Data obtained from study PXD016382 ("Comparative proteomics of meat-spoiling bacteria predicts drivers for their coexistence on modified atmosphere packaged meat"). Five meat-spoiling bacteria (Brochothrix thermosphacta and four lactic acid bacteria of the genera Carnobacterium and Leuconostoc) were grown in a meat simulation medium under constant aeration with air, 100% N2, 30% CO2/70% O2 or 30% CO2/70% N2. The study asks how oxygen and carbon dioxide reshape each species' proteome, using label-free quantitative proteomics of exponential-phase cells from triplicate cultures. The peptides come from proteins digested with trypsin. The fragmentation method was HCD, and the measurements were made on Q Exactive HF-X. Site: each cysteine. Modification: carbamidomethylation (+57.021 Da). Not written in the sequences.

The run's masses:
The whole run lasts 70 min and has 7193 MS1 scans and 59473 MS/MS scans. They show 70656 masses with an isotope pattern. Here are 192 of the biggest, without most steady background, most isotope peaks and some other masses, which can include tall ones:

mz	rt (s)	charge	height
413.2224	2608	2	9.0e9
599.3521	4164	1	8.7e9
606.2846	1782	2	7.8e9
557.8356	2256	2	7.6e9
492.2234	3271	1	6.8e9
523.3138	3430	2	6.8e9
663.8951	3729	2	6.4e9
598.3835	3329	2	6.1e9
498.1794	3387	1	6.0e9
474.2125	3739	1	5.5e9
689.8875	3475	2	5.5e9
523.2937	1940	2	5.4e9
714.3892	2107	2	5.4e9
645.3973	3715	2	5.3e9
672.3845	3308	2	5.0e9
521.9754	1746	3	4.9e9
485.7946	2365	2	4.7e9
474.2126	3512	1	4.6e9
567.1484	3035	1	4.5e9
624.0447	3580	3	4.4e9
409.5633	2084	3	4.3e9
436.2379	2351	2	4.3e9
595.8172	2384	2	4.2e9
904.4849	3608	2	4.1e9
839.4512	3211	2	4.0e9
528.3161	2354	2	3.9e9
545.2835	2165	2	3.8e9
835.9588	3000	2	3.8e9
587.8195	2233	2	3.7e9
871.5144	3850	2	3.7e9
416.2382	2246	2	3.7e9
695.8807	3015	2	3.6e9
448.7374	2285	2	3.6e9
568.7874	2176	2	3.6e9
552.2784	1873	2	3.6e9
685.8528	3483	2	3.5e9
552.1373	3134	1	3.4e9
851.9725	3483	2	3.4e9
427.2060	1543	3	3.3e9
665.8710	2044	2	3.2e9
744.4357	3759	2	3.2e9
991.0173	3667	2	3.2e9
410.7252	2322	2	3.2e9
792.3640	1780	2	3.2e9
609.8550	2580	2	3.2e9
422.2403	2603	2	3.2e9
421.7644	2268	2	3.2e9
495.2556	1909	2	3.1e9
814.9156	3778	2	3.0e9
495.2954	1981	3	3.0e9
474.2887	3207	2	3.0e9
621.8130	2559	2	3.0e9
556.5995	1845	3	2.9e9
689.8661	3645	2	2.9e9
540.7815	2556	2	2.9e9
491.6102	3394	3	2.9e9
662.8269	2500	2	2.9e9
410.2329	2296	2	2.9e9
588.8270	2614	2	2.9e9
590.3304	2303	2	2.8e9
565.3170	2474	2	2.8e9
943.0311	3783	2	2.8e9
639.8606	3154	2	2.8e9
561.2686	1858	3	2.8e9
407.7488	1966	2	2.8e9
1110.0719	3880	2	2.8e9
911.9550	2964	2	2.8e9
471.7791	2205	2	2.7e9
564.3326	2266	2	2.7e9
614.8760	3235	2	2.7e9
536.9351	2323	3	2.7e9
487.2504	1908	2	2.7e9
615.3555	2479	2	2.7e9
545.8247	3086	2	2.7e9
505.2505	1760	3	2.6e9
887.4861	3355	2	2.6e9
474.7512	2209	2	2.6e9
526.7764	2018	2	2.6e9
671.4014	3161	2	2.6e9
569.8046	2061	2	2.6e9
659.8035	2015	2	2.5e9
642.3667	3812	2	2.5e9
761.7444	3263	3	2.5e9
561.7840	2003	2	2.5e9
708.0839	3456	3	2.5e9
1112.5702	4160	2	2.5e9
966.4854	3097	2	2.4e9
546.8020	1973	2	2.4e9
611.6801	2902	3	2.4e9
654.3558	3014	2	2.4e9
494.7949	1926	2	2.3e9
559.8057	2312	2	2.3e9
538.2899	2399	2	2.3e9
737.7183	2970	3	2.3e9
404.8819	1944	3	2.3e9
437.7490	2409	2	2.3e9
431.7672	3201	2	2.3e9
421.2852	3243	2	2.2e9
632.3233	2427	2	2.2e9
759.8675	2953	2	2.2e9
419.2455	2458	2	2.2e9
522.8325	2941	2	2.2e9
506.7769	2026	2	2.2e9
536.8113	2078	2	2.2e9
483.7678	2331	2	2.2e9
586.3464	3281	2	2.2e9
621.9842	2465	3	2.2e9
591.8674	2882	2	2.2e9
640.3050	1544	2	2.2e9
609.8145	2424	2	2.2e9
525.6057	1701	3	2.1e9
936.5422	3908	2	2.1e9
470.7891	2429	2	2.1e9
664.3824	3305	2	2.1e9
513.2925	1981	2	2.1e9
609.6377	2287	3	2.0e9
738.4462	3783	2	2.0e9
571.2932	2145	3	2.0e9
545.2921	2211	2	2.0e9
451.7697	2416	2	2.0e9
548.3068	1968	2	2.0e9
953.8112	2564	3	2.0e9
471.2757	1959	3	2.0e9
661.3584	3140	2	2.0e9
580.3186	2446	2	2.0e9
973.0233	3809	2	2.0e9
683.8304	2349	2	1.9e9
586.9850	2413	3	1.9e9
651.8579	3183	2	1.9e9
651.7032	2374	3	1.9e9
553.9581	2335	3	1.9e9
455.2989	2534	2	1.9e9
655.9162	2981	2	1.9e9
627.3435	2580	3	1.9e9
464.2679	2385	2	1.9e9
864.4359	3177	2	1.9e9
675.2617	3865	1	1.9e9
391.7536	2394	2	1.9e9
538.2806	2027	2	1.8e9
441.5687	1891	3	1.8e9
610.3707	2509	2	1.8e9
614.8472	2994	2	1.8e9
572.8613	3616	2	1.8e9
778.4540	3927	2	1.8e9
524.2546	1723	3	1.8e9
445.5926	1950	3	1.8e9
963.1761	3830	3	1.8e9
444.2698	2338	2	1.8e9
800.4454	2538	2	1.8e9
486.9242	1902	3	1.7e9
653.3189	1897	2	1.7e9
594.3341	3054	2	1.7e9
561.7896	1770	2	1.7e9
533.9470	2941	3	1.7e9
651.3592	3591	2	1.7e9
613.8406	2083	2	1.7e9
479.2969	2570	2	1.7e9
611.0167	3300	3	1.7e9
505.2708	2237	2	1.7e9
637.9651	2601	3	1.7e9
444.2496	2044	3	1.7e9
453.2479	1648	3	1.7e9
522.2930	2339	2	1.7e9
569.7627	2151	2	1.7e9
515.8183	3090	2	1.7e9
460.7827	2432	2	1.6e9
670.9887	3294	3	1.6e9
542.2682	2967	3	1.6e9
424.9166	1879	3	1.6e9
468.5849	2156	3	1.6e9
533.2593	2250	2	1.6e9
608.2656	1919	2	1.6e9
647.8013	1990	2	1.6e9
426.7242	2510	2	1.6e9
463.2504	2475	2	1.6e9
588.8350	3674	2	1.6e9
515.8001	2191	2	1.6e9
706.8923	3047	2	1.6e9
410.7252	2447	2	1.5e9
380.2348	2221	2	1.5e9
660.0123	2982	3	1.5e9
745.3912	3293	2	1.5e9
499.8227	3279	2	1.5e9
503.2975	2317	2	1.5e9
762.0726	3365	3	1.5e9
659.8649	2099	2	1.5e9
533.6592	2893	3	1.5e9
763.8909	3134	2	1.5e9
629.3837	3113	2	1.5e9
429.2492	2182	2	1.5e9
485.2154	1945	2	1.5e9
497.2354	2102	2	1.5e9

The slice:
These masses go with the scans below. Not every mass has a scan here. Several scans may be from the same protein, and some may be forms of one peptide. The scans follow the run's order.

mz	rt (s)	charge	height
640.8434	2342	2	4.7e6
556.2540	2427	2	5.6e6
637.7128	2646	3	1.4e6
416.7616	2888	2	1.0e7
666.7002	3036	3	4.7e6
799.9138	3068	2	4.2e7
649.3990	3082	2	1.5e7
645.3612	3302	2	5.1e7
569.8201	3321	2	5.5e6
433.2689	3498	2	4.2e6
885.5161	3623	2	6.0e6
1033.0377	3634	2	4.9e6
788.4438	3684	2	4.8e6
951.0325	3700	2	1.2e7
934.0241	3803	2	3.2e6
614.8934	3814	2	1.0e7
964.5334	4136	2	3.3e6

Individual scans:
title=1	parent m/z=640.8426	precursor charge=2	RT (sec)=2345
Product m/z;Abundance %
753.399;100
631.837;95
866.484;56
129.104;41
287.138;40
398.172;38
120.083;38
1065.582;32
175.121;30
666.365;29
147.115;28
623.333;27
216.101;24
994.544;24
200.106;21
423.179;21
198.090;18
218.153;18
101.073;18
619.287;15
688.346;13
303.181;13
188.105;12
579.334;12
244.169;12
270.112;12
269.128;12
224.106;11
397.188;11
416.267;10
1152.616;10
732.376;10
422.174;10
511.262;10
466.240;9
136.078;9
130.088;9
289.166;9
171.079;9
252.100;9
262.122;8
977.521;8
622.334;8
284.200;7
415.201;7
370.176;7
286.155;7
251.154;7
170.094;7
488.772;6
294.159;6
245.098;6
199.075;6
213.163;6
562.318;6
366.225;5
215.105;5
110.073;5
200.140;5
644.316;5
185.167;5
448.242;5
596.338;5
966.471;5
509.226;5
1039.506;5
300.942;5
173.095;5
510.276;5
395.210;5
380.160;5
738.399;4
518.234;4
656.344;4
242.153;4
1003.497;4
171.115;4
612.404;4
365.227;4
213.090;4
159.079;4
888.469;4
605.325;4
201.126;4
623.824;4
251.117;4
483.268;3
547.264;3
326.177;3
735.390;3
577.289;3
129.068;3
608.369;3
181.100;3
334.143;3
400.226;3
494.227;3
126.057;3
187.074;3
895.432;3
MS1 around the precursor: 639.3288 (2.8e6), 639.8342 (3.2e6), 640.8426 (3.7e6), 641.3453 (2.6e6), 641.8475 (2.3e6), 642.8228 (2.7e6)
Sequences that fit:
* QSAQLSSYIQR (confidence 99%)
Protein: ATP-dependent helicase/deoxyribonuclease subunit B (addB, A0A7Z8G3S2)
Interpreted peaks: {"101.073": "a1", "136.078": "imm(Y)", "159.079": "int SA", "175.121": "y1", "188.105": "a2", "198.090": "b2-H2O", "199.075": "b2-NH3", "200.106": "int AQ", "201.126": "int LS", "216.101": "b2", "242.153": "int QL", "269.128": "b3-H2O", "270.112": "b3-NH3", "286.155": "y2-NH3", "287.138": "b3", "303.181": "y2", "397.188": "b4-H2O", "398.172": "b4-NH3", "400.226": "int SAQL", "415.201": "b4", "416.267": "y3", "488.772": "y8-H2O++", "510.276": "b5-H2O", "511.262": "b5-NH3", "579.334": "y4", "631.837": "precursor-H2O++", "666.365": "y5", "735.390": "y6-H2O", "753.399": "y6", "866.484": "y7", "977.521": "y8-NH3", "994.544": "y8", "1065.582": "y9", "1152.616": "y10"}
Likely co-fragmented peptide: ADFNVPM(ox)KDGVITNDNR [z=3] - b2 187.074, y2 289.166, b3 334.143, y5 619.287, b6 644.316, y6 732.376, y8 888.469, y9 1003.497

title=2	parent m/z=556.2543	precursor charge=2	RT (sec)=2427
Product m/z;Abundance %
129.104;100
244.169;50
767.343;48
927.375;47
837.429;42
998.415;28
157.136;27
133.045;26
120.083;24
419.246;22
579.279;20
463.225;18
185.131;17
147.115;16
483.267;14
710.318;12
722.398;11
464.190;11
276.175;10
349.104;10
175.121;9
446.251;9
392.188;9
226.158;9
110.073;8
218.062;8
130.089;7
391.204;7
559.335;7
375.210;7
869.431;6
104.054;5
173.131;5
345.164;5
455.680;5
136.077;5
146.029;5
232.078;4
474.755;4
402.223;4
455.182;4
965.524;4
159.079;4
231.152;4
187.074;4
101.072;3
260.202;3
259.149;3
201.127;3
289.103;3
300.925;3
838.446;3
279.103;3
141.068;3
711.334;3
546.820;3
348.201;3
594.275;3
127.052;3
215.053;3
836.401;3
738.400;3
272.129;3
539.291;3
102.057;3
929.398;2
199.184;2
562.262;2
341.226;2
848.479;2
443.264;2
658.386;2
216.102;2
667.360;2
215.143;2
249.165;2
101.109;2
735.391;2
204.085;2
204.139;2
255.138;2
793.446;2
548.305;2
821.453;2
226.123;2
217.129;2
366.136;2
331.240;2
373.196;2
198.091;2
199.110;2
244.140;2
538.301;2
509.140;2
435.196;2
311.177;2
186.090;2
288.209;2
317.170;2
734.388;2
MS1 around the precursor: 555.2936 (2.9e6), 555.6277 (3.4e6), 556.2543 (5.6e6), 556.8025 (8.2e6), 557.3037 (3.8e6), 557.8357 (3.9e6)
Sequences that fit:
* IACGMCPFR (confidence 99%)
Protein: a variant or close relative of ATP-dependent helicase/deoxyribonuclease subunit B (addB, A0A7Z8G3S2)
Interpreted peaks: {"104.054": "imm(M)", "120.083": "imm(F)", "133.045": "imm(C(cam))", "157.136": "a2", "175.121": "y1", "185.131": "b2", "289.103": "int ACG", "317.170": "a3", "345.164": "b3", "349.104": "int CGM", "402.223": "y3-NH3", "419.246": "y3", "455.680": "y7-NH3++", "464.190": "y7++", "509.140": "int CGMC", "579.279": "y4", "710.318": "y5", "767.343": "y6", "927.375": "y7", "998.415": "y8"}
Likely co-fragmented peptide: FKDYIAMPK [z=2] - y1 147.115, y2 244.169, b2 276.175, y3 375.210, b3 391.204, y4 446.251, y5 559.335, y6 722.398, y7 837.429, b7 869.431, y8 965.524

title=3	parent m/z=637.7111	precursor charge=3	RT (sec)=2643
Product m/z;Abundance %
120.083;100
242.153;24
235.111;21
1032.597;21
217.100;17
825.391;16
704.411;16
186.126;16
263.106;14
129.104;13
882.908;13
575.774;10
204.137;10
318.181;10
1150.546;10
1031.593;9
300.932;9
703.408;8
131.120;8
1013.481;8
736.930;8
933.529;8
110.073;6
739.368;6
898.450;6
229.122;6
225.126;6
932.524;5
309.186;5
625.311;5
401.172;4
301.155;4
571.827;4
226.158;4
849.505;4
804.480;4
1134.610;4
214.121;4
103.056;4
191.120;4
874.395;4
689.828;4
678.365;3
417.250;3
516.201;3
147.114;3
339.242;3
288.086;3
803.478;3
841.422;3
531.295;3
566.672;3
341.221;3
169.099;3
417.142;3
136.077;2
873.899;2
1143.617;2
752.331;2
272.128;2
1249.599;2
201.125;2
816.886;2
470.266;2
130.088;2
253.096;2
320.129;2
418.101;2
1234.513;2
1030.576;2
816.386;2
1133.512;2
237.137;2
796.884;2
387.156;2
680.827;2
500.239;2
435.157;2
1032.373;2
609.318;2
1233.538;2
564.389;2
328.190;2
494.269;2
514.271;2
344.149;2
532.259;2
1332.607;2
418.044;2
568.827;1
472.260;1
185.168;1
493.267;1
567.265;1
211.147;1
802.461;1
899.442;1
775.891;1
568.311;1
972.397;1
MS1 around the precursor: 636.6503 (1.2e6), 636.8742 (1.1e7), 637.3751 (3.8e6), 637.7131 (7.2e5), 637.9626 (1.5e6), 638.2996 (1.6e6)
Sequences that fit:
* NVPKPLKPEIVSELYGK (confidence 65%)
Protein: ATP-dependent helicase/deoxyribonuclease subunit B (addB, A0A7Z8G3S2), if the peptide is right
Interpreted peaks: {"129.104": "y1-H2O", "130.088": "y1-NH3", "136.077": "imm(Y)", "147.114": "y1", "186.126": "a2", "204.137": "y2", "214.121": "b2", "566.672": "y15+++", "736.930": "y13++", "849.505": "y15++", "1134.610": "y10"}
Likely co-fragmented peptide: FDGDVEVHDGYFNVNGK [z=3] - b2 263.106, y3 318.181, b3 320.129, y4 417.250, b4 435.157, y5 531.295, y6 678.365, y8 898.450, y9 1013.481, y10 1150.546, b11 1234.513

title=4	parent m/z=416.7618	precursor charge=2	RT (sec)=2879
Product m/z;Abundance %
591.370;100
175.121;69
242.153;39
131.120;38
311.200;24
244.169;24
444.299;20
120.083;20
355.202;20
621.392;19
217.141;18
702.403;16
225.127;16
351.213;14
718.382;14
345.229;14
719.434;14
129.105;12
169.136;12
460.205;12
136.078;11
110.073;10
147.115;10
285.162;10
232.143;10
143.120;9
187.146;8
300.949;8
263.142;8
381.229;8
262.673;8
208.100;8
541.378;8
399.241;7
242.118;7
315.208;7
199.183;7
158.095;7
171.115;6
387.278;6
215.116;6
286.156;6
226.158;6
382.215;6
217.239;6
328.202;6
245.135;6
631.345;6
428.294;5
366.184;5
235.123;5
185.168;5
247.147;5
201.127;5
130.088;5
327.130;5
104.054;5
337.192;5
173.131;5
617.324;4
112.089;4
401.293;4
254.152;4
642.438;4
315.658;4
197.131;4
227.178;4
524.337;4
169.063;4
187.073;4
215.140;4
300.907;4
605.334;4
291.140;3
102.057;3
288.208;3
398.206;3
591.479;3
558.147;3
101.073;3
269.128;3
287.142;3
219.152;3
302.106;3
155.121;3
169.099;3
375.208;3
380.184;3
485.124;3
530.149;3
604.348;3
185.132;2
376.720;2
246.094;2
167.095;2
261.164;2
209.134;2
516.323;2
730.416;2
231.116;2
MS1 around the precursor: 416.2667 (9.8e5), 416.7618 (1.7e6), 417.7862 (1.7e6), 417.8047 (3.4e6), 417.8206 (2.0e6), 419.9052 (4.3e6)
Sequences that fit:
* LQFVLGR (confidence 99%)
Protein: ATP-dependent helicase/deoxyribonuclease subunit B (addB, A0A7Z8G3S2)
Interpreted peaks: {"101.073": "imm(Q)", "112.089": "imm(R-NH3)", "120.083": "imm(F)", "158.095": "y1-NH3", "175.121": "y1", "215.116": "y2-NH3", "225.127": "b2-NH3", "232.143": "y2", "242.153": "b2", "328.202": "y3-NH3", "345.229": "y3", "375.208": "int QFV", "444.299": "y4", "591.370": "y5", "702.403": "y6-NH3", "719.434": "y6"}

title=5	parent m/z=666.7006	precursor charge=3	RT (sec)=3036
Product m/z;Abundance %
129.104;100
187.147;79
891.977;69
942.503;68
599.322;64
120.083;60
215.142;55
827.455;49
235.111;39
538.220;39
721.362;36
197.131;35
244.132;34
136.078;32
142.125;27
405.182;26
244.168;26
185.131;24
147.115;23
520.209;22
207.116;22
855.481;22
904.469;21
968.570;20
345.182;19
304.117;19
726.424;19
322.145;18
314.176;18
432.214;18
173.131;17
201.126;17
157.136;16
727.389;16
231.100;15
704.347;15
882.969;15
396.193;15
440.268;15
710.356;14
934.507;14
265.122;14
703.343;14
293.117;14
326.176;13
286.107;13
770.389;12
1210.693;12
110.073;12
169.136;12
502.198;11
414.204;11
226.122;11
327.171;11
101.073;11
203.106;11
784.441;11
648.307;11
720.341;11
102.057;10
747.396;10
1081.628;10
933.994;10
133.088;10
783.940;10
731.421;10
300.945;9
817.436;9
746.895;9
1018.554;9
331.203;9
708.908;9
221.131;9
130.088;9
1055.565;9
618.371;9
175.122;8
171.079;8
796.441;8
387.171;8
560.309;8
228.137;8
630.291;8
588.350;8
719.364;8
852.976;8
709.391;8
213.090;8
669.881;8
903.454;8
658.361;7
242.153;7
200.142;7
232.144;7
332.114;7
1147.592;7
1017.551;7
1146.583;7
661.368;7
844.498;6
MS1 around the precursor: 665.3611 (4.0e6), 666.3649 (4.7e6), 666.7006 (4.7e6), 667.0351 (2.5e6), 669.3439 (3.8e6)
Sequences that fit:
* ITESDLQELLKQPGNSPK selected as M+1 (confidence 99%)
Protein: ATP-dependent helicase/deoxyribonuclease subunit B (addB, A0A7Z8G3S2)
Interpreted peaks: {"101.073": "imm(Q)", "102.057": "imm(E)", "129.104": "y1-H2O", "130.088": "y1-NH3", "147.115": "y1", "187.147": "a2", "197.131": "b2-H2O", "215.142": "b2", "244.168": "y2", "314.176": "y3-NH3", "326.176": "b3-H2O", "331.203": "y3", "332.114": "int ESD", "599.322": "y6", "661.368": "y12-NH3++", "669.881": "y12++", "710.356": "y7-NH3", "726.424": "y13++", "727.389": "y7", "783.940": "y14++", "784.441": "y14++ isotope", "827.455": "y15++", "855.481": "y8", "882.969": "y16-H2O++", "891.977": "y16++", "933.994": "y17-NH3++", "942.503": "y17++", "968.570": "y9", "1210.693": "y11"}

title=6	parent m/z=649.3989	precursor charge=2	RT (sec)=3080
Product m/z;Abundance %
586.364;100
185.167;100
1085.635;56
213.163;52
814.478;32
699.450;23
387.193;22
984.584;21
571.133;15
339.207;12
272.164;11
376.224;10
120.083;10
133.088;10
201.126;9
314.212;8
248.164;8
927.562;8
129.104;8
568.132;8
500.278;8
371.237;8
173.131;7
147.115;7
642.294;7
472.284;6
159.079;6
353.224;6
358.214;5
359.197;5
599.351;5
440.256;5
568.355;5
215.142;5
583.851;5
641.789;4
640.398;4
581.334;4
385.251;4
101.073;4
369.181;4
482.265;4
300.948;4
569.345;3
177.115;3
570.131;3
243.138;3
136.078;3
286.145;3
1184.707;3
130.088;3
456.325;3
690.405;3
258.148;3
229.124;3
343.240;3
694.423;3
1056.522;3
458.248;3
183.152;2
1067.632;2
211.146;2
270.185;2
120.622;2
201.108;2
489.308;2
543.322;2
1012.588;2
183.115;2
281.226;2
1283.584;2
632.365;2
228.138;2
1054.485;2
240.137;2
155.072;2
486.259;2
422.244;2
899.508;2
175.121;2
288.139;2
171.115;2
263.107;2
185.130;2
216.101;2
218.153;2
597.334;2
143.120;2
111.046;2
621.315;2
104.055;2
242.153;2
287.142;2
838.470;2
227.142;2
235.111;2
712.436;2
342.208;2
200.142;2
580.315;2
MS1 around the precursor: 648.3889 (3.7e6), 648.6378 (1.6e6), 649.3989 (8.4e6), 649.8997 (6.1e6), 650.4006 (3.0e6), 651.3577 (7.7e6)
Sequences that fit:
* IVTGLDIPIQTK (confidence 99%)
Protein: ATP-dependent helicase/deoxyribonuclease subunit B (addB, A0A7Z8G3S2)
Interpreted peaks: {"101.073": "imm(Q)", "129.104": "y1-H2O", "130.088": "y1-NH3", "143.120": "int GL-CO", "147.115": "y1", "159.079": "int TG", "171.115": "int GL", "173.131": "int VT-CO", "183.115": "int VT-H2O", "183.152": "int IP-CO", "185.167": "a2", "201.126": "int VT", "211.146": "int IP", "213.163": "b2", "229.124": "int LD", "240.137": "int VTG-H2O", "242.153": "int IQ", "248.164": "y2", "258.148": "int VTG", "272.164": "int TGL", "286.145": "int GLD", "314.212": "b3", "339.207": "int PIQ", "342.208": "int LDI", "343.240": "a4", "353.224": "b4-H2O", "358.214": "y3-H2O", "359.197": "y3-NH3", "371.237": "b4", "376.224": "y3", "387.193": "int TGLD", "440.256": "int PIQT", "472.284": "y4-NH3", "489.308": "y4", "543.322": "y10++", "568.355": "y5-H2O", "581.334": "b6-H2O", "583.851": "y11-H2O++", "586.364": "y5", "599.351": "b6", "640.398": "precursor-H2O++", "694.423": "b7-H2O", "699.450": "y6", "712.436": "b7", "814.478": "y7", "927.562": "y8", "984.584": "y9", "1067.632": "y10-H2O", "1085.635": "y10", "1184.707": "y11"}

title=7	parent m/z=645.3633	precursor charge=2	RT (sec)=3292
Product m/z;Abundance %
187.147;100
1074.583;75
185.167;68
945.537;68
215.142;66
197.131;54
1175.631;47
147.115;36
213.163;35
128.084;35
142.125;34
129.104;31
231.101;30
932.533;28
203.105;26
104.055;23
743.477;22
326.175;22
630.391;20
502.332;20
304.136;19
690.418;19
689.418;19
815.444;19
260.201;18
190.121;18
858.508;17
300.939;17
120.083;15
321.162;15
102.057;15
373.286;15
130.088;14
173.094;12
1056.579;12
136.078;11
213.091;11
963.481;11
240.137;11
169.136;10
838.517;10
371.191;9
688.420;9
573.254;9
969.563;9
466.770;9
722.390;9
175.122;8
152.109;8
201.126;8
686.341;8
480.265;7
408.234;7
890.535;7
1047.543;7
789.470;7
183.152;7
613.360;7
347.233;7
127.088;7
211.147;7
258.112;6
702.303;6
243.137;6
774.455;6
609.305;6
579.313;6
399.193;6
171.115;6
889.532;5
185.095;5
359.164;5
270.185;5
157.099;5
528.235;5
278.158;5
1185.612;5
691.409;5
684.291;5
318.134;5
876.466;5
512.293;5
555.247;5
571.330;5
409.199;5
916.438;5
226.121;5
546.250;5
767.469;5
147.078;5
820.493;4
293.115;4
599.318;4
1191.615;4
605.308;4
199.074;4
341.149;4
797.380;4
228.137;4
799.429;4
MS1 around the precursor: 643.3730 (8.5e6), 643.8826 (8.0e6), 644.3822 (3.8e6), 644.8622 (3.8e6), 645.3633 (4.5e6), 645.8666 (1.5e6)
Sequences that fit:
* ITESDLQELLK selected as M+1 (confidence 99%)
Protein: ATP-dependent helicase/deoxyribonuclease subunit B (addB, A0A7Z8G3S2)
Interpreted peaks: {"102.057": "imm(E)", "129.104": "y1-H2O", "130.088": "y1-NH3", "147.115": "y1", "187.147": "a2", "197.131": "b2-H2O", "203.105": "int TE-CO", "213.091": "int TE-H2O", "215.142": "b2", "231.101": "int TE", "243.137": "int EL", "258.112": "int QE", "260.201": "y2", "318.134": "int TES", "326.175": "b3-H2O", "373.286": "y3", "502.332": "y4", "528.235": "b5-H2O", "546.250": "b5", "579.313": "y10-H2O++", "613.360": "y5-NH3", "630.391": "y5", "743.477": "y6", "858.508": "y7", "916.438": "b8", "945.537": "y8", "1056.579": "y9-H2O", "1074.583": "y9", "1175.631": "y10"}

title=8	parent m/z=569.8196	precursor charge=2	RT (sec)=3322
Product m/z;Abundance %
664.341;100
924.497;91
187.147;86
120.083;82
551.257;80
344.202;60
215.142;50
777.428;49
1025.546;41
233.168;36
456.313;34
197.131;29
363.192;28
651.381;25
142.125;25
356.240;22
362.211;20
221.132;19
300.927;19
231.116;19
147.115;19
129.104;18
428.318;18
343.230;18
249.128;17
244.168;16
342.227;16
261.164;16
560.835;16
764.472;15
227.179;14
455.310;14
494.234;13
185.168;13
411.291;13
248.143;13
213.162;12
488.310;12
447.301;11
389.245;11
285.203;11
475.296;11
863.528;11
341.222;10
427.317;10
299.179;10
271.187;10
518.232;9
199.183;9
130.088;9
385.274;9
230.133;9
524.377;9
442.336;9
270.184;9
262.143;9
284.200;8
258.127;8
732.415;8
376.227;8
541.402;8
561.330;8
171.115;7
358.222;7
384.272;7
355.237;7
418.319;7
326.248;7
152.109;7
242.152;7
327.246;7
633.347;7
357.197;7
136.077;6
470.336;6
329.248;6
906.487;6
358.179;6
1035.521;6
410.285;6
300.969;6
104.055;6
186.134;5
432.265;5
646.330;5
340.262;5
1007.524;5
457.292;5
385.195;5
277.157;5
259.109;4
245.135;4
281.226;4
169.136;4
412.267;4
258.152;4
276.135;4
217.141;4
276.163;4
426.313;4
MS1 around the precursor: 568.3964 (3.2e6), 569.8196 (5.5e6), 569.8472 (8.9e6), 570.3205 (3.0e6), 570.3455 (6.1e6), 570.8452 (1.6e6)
Sequences that fit:
* ITFILGMTDK (confidence 99%)
Protein: ATP-dependent helicase/deoxyribonuclease subunit B (addB, A0A7Z8G3S2)
Interpreted peaks: {"104.055": "imm(M)", "120.083": "imm(F)", "129.104": "y1-H2O", "130.088": "y1-NH3", "147.115": "y1", "171.115": "int LG", "187.147": "a2", "197.131": "b2-H2O", "199.183": "int IL-CO", "215.142": "b2", "221.132": "int TF-CO", "227.179": "int IL", "231.116": "int TF-H2O", "233.168": "int FI-CO", "249.128": "int TF", "261.164": "int FI", "262.143": "y2", "276.135": "y5++", "284.200": "int ILG", "344.202": "b3-H2O", "362.211": "b3", "363.192": "y3", "447.301": "a4", "475.296": "b4", "494.234": "y4", "551.257": "y5", "646.330": "y6-H2O", "664.341": "y6", "777.428": "y7", "906.487": "y8-H2O", "924.497": "y8", "1025.546": "y9"}

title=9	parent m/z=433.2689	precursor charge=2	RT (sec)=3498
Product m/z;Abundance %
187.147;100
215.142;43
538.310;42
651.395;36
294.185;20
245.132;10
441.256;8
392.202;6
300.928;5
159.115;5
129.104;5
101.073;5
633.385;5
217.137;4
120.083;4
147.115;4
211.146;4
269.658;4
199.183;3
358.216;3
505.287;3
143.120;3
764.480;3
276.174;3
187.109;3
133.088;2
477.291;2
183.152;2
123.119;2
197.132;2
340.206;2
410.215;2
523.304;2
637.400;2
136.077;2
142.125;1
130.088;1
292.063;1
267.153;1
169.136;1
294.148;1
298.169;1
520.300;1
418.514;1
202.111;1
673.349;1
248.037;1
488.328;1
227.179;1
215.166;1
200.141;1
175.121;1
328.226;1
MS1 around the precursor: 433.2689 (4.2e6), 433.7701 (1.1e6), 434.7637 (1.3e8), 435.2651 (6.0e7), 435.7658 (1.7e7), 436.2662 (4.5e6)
Sequences that fit:
* TLLPFFK (confidence 99%)
Protein: ATP-dependent helicase/deoxyribonuclease subunit B (addB, A0A7Z8G3S2)
Interpreted peaks: {"120.083": "imm(F)", "129.104": "y1-H2O", "130.088": "y1-NH3", "147.115": "y1", "183.152": "int LP-CO", "187.147": "a2", "197.132": "b2-H2O", "199.183": "int LL-CO", "211.146": "int LP", "215.142": "b2", "217.137": "int PF-CO", "227.179": "int LL", "245.132": "int PF", "269.658": "y4++", "276.174": "y2-H2O", "294.185": "y2", "328.226": "b3", "358.216": "int LPF", "392.202": "int PFF", "441.256": "y3", "505.287": "int LPFF", "520.300": "y4-H2O", "538.310": "y4", "651.395": "y5", "764.480": "y6"}

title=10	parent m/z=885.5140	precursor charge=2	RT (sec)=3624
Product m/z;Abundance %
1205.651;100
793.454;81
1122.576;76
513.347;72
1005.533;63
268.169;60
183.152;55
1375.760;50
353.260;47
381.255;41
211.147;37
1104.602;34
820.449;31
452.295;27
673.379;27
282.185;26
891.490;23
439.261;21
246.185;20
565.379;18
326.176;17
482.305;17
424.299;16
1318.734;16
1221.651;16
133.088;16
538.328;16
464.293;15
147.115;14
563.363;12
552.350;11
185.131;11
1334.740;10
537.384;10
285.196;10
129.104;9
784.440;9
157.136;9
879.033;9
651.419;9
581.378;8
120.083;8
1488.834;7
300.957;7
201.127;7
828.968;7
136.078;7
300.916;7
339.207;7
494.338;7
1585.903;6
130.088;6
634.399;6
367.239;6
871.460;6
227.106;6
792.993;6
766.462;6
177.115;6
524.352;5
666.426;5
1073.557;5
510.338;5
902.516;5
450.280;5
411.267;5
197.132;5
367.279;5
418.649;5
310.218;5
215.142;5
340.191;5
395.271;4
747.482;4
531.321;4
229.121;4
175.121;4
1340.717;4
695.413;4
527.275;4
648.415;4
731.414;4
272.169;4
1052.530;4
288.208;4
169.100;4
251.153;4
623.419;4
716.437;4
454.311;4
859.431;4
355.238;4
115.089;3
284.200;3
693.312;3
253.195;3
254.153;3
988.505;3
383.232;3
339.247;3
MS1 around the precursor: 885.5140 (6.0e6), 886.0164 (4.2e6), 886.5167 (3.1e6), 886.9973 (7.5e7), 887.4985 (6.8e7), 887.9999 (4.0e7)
Sequences that fit:
* LAPLGITVNAFCPGIVK (confidence 99%)
Protein: diacetyl reductase [(S)-acetoin forming] (CKN69_03125, A0A7Z8CZS2)
Interpreted peaks: {"120.083": "imm(F)", "129.104": "y1-H2O", "130.088": "y1-NH3", "147.115": "y1", "157.136": "a2", "169.100": "int AP", "183.152": "int PL-CO", "185.131": "b2", "197.132": "int IT-H2O", "201.127": "int TV", "211.147": "int PL", "215.142": "int IT", "246.185": "y2", "268.169": "int PLG", "282.185": "b3", "284.200": "int LGI", "339.207": "int APLG", "367.239": "int PGIV", "381.255": "int PLGI", "395.271": "b4", "424.299": "a5", "452.295": "b5", "482.305": "int PLGIT", "513.347": "y5", "537.384": "a6", "565.379": "b6", "581.378": "int PLGITV", "648.415": "b7-H2O", "666.426": "b7", "673.379": "y6", "747.482": "b8-H2O", "793.454": "y15++", "820.449": "y7", "828.968": "y16++", "891.490": "y8", "988.505": "y9-NH3", "1005.533": "y9", "1104.602": "y10", "1205.651": "y11", "1318.734": "y12", "1375.760": "y13", "1488.834": "y14", "1585.903": "y15"}

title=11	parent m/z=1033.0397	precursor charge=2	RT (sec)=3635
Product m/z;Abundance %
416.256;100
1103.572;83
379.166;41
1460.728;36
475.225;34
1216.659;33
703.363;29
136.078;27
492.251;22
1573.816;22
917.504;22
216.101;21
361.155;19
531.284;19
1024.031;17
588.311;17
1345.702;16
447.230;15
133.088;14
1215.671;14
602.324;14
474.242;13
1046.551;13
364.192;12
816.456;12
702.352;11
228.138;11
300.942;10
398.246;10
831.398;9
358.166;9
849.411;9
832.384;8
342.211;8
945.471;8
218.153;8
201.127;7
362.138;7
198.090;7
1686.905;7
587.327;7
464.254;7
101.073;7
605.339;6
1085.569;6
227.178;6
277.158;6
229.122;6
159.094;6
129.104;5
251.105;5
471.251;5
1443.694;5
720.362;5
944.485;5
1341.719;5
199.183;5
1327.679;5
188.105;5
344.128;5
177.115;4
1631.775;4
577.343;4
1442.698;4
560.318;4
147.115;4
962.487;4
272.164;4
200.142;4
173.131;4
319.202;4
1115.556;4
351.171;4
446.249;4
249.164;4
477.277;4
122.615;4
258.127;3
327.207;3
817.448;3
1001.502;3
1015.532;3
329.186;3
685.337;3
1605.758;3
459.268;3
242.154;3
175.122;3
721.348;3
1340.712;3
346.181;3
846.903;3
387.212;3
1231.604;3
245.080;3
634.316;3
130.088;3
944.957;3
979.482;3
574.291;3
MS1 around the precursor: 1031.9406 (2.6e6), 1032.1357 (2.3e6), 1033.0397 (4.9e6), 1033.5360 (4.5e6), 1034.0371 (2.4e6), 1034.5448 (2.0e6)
Sequences that fit:
* QSYLLDEIGETLTADPTAK (confidence 99%)
Protein: ATP-dependent helicase/deoxyribonuclease subunit B (addB, A0A7Z8G3S2)
Interpreted peaks: {"101.073": "a1", "129.104": "y1-H2O", "130.088": "y1-NH3", "136.078": "imm(Y)", "147.115": "y1", "188.105": "a2", "198.090": "b2-H2O", "199.183": "int LL-CO", "200.142": "y2-H2O", "201.127": "y2-NH3", "216.101": "b2", "218.153": "y2", "227.178": "int LL", "229.122": "int LD", "245.080": "int DE", "249.164": "int YL-CO", "251.105": "int SY", "277.158": "int YL", "319.202": "y3", "346.181": "int SYL-H2O", "351.171": "a3", "358.166": "int LDE", "361.155": "b3-H2O", "362.138": "b3-NH3", "364.192": "int SYL", "379.166": "b3", "398.246": "y4-H2O", "416.256": "y4", "464.254": "a4", "471.251": "int LLDE", "474.242": "b4-H2O", "475.225": "b4-NH3", "477.277": "int SYLL", "492.251": "b4", "531.284": "y5", "577.343": "a5", "587.327": "b5-H2O", "588.311": "b5-NH3", "602.324": "y6", "605.339": "b5", "702.352": "b6-H2O", "720.362": "b6", "816.456": "y8", "831.398": "b7-H2O", "832.384": "b7-NH3", "849.411": "b7", "917.504": "y9", "944.485": "b8-H2O", "945.471": "b8-NH3", "962.487": "b8", "1001.502": "b9-H2O", "1024.031": "precursor-H2O++", "1046.551": "y10", "1085.569": "y11-H2O", "1103.572": "y11", "1216.659": "y12", "1231.604": "b11-H2O", "1345.702": "y13", "1443.694": "y14-NH3", "1460.728": "y14", "1573.816": "y15", "1686.905": "y16"}

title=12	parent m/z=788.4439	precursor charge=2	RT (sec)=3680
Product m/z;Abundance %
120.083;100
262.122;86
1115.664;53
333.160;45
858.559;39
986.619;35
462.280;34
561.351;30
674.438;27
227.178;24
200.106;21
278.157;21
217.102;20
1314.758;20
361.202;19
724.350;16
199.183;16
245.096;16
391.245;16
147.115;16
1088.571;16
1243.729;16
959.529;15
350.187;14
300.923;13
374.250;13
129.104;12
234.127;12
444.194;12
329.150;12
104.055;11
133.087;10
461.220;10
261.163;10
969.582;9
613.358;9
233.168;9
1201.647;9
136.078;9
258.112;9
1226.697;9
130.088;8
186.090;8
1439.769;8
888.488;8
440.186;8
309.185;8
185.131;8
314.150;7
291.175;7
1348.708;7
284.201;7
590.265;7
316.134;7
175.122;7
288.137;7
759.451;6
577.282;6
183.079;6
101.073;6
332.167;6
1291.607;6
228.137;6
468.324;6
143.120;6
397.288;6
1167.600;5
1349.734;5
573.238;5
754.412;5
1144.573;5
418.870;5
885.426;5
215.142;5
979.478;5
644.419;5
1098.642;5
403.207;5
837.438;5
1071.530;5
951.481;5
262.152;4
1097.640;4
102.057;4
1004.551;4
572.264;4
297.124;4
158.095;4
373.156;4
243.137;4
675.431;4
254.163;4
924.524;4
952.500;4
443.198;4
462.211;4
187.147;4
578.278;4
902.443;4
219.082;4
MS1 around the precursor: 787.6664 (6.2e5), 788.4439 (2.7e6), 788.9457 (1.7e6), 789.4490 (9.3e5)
Sequences that fit:
* FNAQEQALIVALMK (confidence 99%)
Protein: ATP-dependent helicase/deoxyribonuclease subunit B (addB, A0A7Z8G3S2)
Interpreted peaks: {"101.073": "imm(Q)", "102.057": "imm(E)", "104.055": "imm(M)", "120.083": "imm(F)", "129.104": "y1-H2O", "130.088": "y1-NH3", "147.115": "y1", "158.095": "int NA-CO", "185.131": "int AL", "186.090": "int NA", "200.106": "int AQ", "234.127": "a2", "245.096": "b2-NH3", "258.112": "int QE", "262.122": "b2", "278.157": "y2", "284.201": "int IVA", "314.150": "int NAQ", "316.134": "b3-NH3", "329.150": "int AQE", "333.160": "b3", "391.245": "y3", "397.288": "int ALIV", "444.194": "b4-NH3", "461.220": "b4", "462.280": "y4", "561.351": "y5", "573.238": "b5-NH3", "590.265": "b5", "613.358": "y11-H2O++", "674.438": "y6", "858.559": "y8", "885.426": "b8-NH3", "902.443": "b8", "986.619": "y9", "1098.642": "y10-NH3", "1115.664": "y10", "1226.697": "y11-NH3", "1243.729": "y11", "1314.758": "y12"}
Likely co-fragmented peptide: ILFLEAEDAVLVSR [z=2] - y1 175.122, b2 227.178, y2 262.152, b3 374.250, y6 644.419, y7 759.451, y8 888.488, y9 959.529, y10 1088.571

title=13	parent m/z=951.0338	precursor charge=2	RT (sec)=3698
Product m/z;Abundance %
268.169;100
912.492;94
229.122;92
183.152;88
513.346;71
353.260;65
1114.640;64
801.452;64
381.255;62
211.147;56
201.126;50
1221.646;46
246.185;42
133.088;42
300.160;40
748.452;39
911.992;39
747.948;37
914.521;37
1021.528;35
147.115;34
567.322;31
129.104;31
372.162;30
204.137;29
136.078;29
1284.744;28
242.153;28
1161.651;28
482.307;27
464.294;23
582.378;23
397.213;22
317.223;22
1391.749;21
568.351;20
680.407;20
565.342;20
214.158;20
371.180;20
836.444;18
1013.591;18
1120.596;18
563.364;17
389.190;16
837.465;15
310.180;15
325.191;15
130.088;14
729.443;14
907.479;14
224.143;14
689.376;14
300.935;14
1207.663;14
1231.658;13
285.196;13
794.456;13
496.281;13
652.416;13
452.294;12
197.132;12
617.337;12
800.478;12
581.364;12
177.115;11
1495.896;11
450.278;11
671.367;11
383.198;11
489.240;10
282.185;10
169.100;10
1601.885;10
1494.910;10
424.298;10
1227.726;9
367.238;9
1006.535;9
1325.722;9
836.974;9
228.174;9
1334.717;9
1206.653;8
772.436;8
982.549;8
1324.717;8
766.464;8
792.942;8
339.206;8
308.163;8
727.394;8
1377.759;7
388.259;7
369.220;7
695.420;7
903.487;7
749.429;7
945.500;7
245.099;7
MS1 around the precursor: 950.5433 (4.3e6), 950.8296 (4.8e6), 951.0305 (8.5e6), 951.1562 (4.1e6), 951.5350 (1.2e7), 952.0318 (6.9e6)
Sequences that fit:
* DLAPLGITVNAFCP(ox)GIVK (confidence 35%)
Protein: diacetyl reductase [(S)-acetoin forming] (CKN69_03125, A0A7Z8CZS2), if the peptide is right
Interpreted peaks: {"129.104": "y1-H2O", "130.088": "y1-NH3", "147.115": "y1", "201.126": "a2", "228.174": "y2-H2O", "229.122": "b2", "246.185": "y2", "268.169": "int PLG", "282.185": "int LAP", "300.160": "b3", "339.206": "int APLG", "369.220": "a4", "381.255": "int PLGI", "397.213": "b4", "482.307": "int PLGIT", "567.322": "b6", "652.416": "a7", "680.407": "b7", "689.376": "y6", "792.942": "y15-NH3++", "801.452": "y15++", "836.444": "y7", "836.974": "y16++", "907.479": "y8", "1021.528": "y9", "1120.596": "y10", "1221.646": "y11", "1391.749": "y13", "1601.885": "y15"}

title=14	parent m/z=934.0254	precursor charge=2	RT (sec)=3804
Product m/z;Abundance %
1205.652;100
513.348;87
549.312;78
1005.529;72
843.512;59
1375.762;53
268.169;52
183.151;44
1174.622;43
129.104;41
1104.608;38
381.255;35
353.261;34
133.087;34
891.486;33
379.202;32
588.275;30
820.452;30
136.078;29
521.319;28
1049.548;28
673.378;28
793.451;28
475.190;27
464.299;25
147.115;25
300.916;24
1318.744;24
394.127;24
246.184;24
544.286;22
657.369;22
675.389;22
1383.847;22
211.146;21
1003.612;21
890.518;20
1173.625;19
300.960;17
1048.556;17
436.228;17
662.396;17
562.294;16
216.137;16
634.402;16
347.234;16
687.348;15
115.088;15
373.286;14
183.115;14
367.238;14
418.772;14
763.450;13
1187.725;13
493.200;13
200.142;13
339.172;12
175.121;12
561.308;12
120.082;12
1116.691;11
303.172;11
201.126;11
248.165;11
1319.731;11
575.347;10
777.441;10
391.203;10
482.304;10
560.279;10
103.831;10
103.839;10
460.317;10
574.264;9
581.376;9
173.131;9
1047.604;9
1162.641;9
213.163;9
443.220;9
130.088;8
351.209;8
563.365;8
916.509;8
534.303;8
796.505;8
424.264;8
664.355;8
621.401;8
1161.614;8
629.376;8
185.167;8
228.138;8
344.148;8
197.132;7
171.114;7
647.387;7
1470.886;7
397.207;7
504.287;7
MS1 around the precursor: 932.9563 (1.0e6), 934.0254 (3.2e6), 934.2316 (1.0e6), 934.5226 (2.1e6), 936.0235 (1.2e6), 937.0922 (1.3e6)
Relative to scan 10, this peptide measures about 97.02 Da heavier. Recurring here: that scan's y7, y8, y9, y10, y11, y12, y13 and y15++. Moved by the same mass: scan 10's b3 to 379.202 (b4 here), b5 to 549.312 (b6 here), b6 to 662.396 (b7 here), b7 to 763.450 (b8 here).
Sequences that fit:
* D(-h2o)LAPLGITVNAFCPGIVK (confidence 85%)
Protein: diacetyl reductase [(S)-acetoin forming] (CKN69_03125, A0A7Z8CZS2)
Interpreted peaks: {"120.082": "imm(F)", "129.104": "y1-H2O", "130.088": "y1-NH3", "147.115": "y1", "183.115": "a2", "246.184": "y2", "268.169": "int PLG", "351.209": "a4", "367.238": "int PGIV", "379.202": "b4", "381.255": "int PLGI", "482.304": "int PLGIT", "513.348": "y5", "521.319": "a6", "544.286": "y10-NH3++", "549.312": "b6", "581.376": "int PLGITV", "634.402": "a7", "662.396": "b7", "673.378": "y6", "763.450": "b8", "793.451": "y15++", "820.452": "y7", "891.486": "y8", "1005.529": "y9", "1047.604": "b11", "1104.608": "y10", "1205.652": "y11", "1318.744": "y12", "1375.762": "y13"}

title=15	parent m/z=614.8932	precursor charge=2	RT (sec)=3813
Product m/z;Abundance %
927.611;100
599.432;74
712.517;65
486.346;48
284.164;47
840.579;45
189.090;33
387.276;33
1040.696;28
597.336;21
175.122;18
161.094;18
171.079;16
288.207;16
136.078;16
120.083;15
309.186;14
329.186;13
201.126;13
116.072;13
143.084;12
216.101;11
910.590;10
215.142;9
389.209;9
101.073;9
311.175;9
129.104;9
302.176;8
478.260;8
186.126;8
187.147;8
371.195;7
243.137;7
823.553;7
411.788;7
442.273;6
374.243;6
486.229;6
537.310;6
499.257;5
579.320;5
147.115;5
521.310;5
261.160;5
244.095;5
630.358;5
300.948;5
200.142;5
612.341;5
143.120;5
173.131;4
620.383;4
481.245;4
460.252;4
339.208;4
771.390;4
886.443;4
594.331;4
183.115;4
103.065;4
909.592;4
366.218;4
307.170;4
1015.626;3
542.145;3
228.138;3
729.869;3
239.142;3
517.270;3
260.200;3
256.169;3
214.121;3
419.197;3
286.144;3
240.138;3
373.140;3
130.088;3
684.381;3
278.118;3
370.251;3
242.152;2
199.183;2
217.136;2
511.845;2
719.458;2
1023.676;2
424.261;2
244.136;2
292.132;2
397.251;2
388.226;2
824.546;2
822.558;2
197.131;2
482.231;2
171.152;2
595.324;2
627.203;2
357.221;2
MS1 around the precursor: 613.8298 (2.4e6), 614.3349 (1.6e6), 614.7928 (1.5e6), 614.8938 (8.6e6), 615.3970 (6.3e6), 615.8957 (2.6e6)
Sequences that fit:
* STLSQLLVVLR (confidence 99%)
Protein: ATP-dependent helicase/deoxyribonuclease subunit B (addB, A0A7Z8G3S2)
Interpreted peaks: {"101.073": "imm(Q)", "161.094": "a2", "171.079": "b2-H2O", "173.131": "int LS-CO", "175.122": "y1", "183.115": "int LS-H2O", "187.147": "int TL-CO", "189.090": "b2", "197.131": "int TL-H2O", "201.126": "int LS", "215.142": "int TL", "216.101": "int SQ", "242.152": "int QL", "284.164": "b3-H2O", "288.207": "y2", "302.176": "b3", "311.175": "int LSQ-H2O", "329.186": "int LSQ", "370.251": "y3-NH3", "371.195": "b4-H2O", "387.276": "y3", "389.209": "b4", "442.273": "int LSQL", "486.346": "y4", "499.257": "b5-H2O", "511.845": "y9-H2O++", "517.270": "b5", "599.432": "y5", "612.341": "b6-H2O", "630.358": "b6", "712.517": "y6", "823.553": "y7-NH3", "840.579": "y7", "909.592": "y8-H2O", "910.590": "y8-NH3", "927.611": "y8", "1023.676": "y9-NH3", "1040.696": "y9"}

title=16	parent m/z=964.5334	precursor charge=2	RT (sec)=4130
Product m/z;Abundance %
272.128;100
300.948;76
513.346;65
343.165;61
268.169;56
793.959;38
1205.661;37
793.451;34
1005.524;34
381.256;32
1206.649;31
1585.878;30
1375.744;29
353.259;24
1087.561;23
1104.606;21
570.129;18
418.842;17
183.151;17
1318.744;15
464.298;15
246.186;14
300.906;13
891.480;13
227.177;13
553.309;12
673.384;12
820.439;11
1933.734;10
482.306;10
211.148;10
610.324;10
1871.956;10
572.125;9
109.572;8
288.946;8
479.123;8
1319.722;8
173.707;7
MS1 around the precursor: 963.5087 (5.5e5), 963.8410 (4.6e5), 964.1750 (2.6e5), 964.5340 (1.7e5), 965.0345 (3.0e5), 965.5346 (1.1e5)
Relative to scan 14, this peptide measures about 61.02 Da heavier. The peaks in common include that scan's y7, y8, y9, y10, y11, y12, y13 and y15++. Moved by the same mass: scan 14's b6 to 610.324.
Sequences that fit:
* (carb)-DLAPLGITVNAFCPGIVK (confidence 85%)
Protein: diacetyl reductase [(S)-acetoin forming] (CKN69_03125, A0A7Z8CZS2)
Interpreted peaks: {"183.151": "int PL-CO", "211.148": "int PL", "246.186": "y2", "268.169": "int PLG", "272.128": "b2", "343.165": "b3", "381.256": "int PLGI", "482.306": "int PLGIT", "513.346": "y5", "553.309": "b5", "610.324": "b6", "673.384": "y6", "793.451": "y15++", "793.959": "y15++ isotope", "820.439": "y7", "891.480": "y8", "1005.524": "y9", "1087.561": "y10-NH3", "1104.606": "y10", "1205.661": "y11", "1318.744": "y12", "1375.744": "y13", "1585.878": "y15"}

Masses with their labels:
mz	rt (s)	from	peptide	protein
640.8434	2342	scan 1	QSAQLSSYIQR	addB
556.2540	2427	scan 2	IACGMCPFR	a variant or close relative of addB
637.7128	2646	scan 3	NVPKPLKPEIVSELYGK (uncertain)	addB, if the peptide is right
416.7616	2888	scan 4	LQFVLGR	addB
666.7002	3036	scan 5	ITESDLQELLKQPGNSPK selected as M+1	addB
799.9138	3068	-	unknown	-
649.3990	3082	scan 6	IVTGLDIPIQTK	addB
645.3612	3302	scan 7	ITESDLQELLK selected as M+1	addB
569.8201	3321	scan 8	ITFILGMTDK	addB
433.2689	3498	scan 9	TLLPFFK	addB
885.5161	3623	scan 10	LAPLGITVNAFCPGIVK	diacetyl reductase [(S)-acetoin forming] (A0A7Z8CZS2)
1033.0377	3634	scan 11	QSYLLDEIGETLTADPTAK	addB
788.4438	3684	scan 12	FNAQEQALIVALMK	addB
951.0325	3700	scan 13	DLAPLGITVNAFCP(ox)GIVK (only a guess)	diacetyl reductase [(S)-acetoin forming] (A0A7Z8CZS2), if the peptide is right
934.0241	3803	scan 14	D(-h2o)LAPLGITVNAFCPGIVK	diacetyl reductase [(S)-acetoin forming] (A0A7Z8CZS2)
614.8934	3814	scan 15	STLSQLLVVLR	addB
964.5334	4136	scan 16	(carb)-DLAPLGITVNAFCPGIVK	diacetyl reductase [(S)-acetoin forming] (A0A7Z8CZS2)

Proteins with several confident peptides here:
- Scans 1, 2, 4, 5, 6, 7, 8, 9, 11, 12 and 15: 11 peptides of ATP-dependent helicase/deoxyribonuclease subunit B (addB, A0A7Z8G3S2) or of its close relatives. Scan 3 may belong here too.
- Scans 10, 14 and 16: 2 peptides of diacetyl reductase [(S)-acetoin forming] (CKN69_03125, A0A7Z8CZS2). These scans cover residues 173-190 of its 260 residues. Scan 13 may belong here too.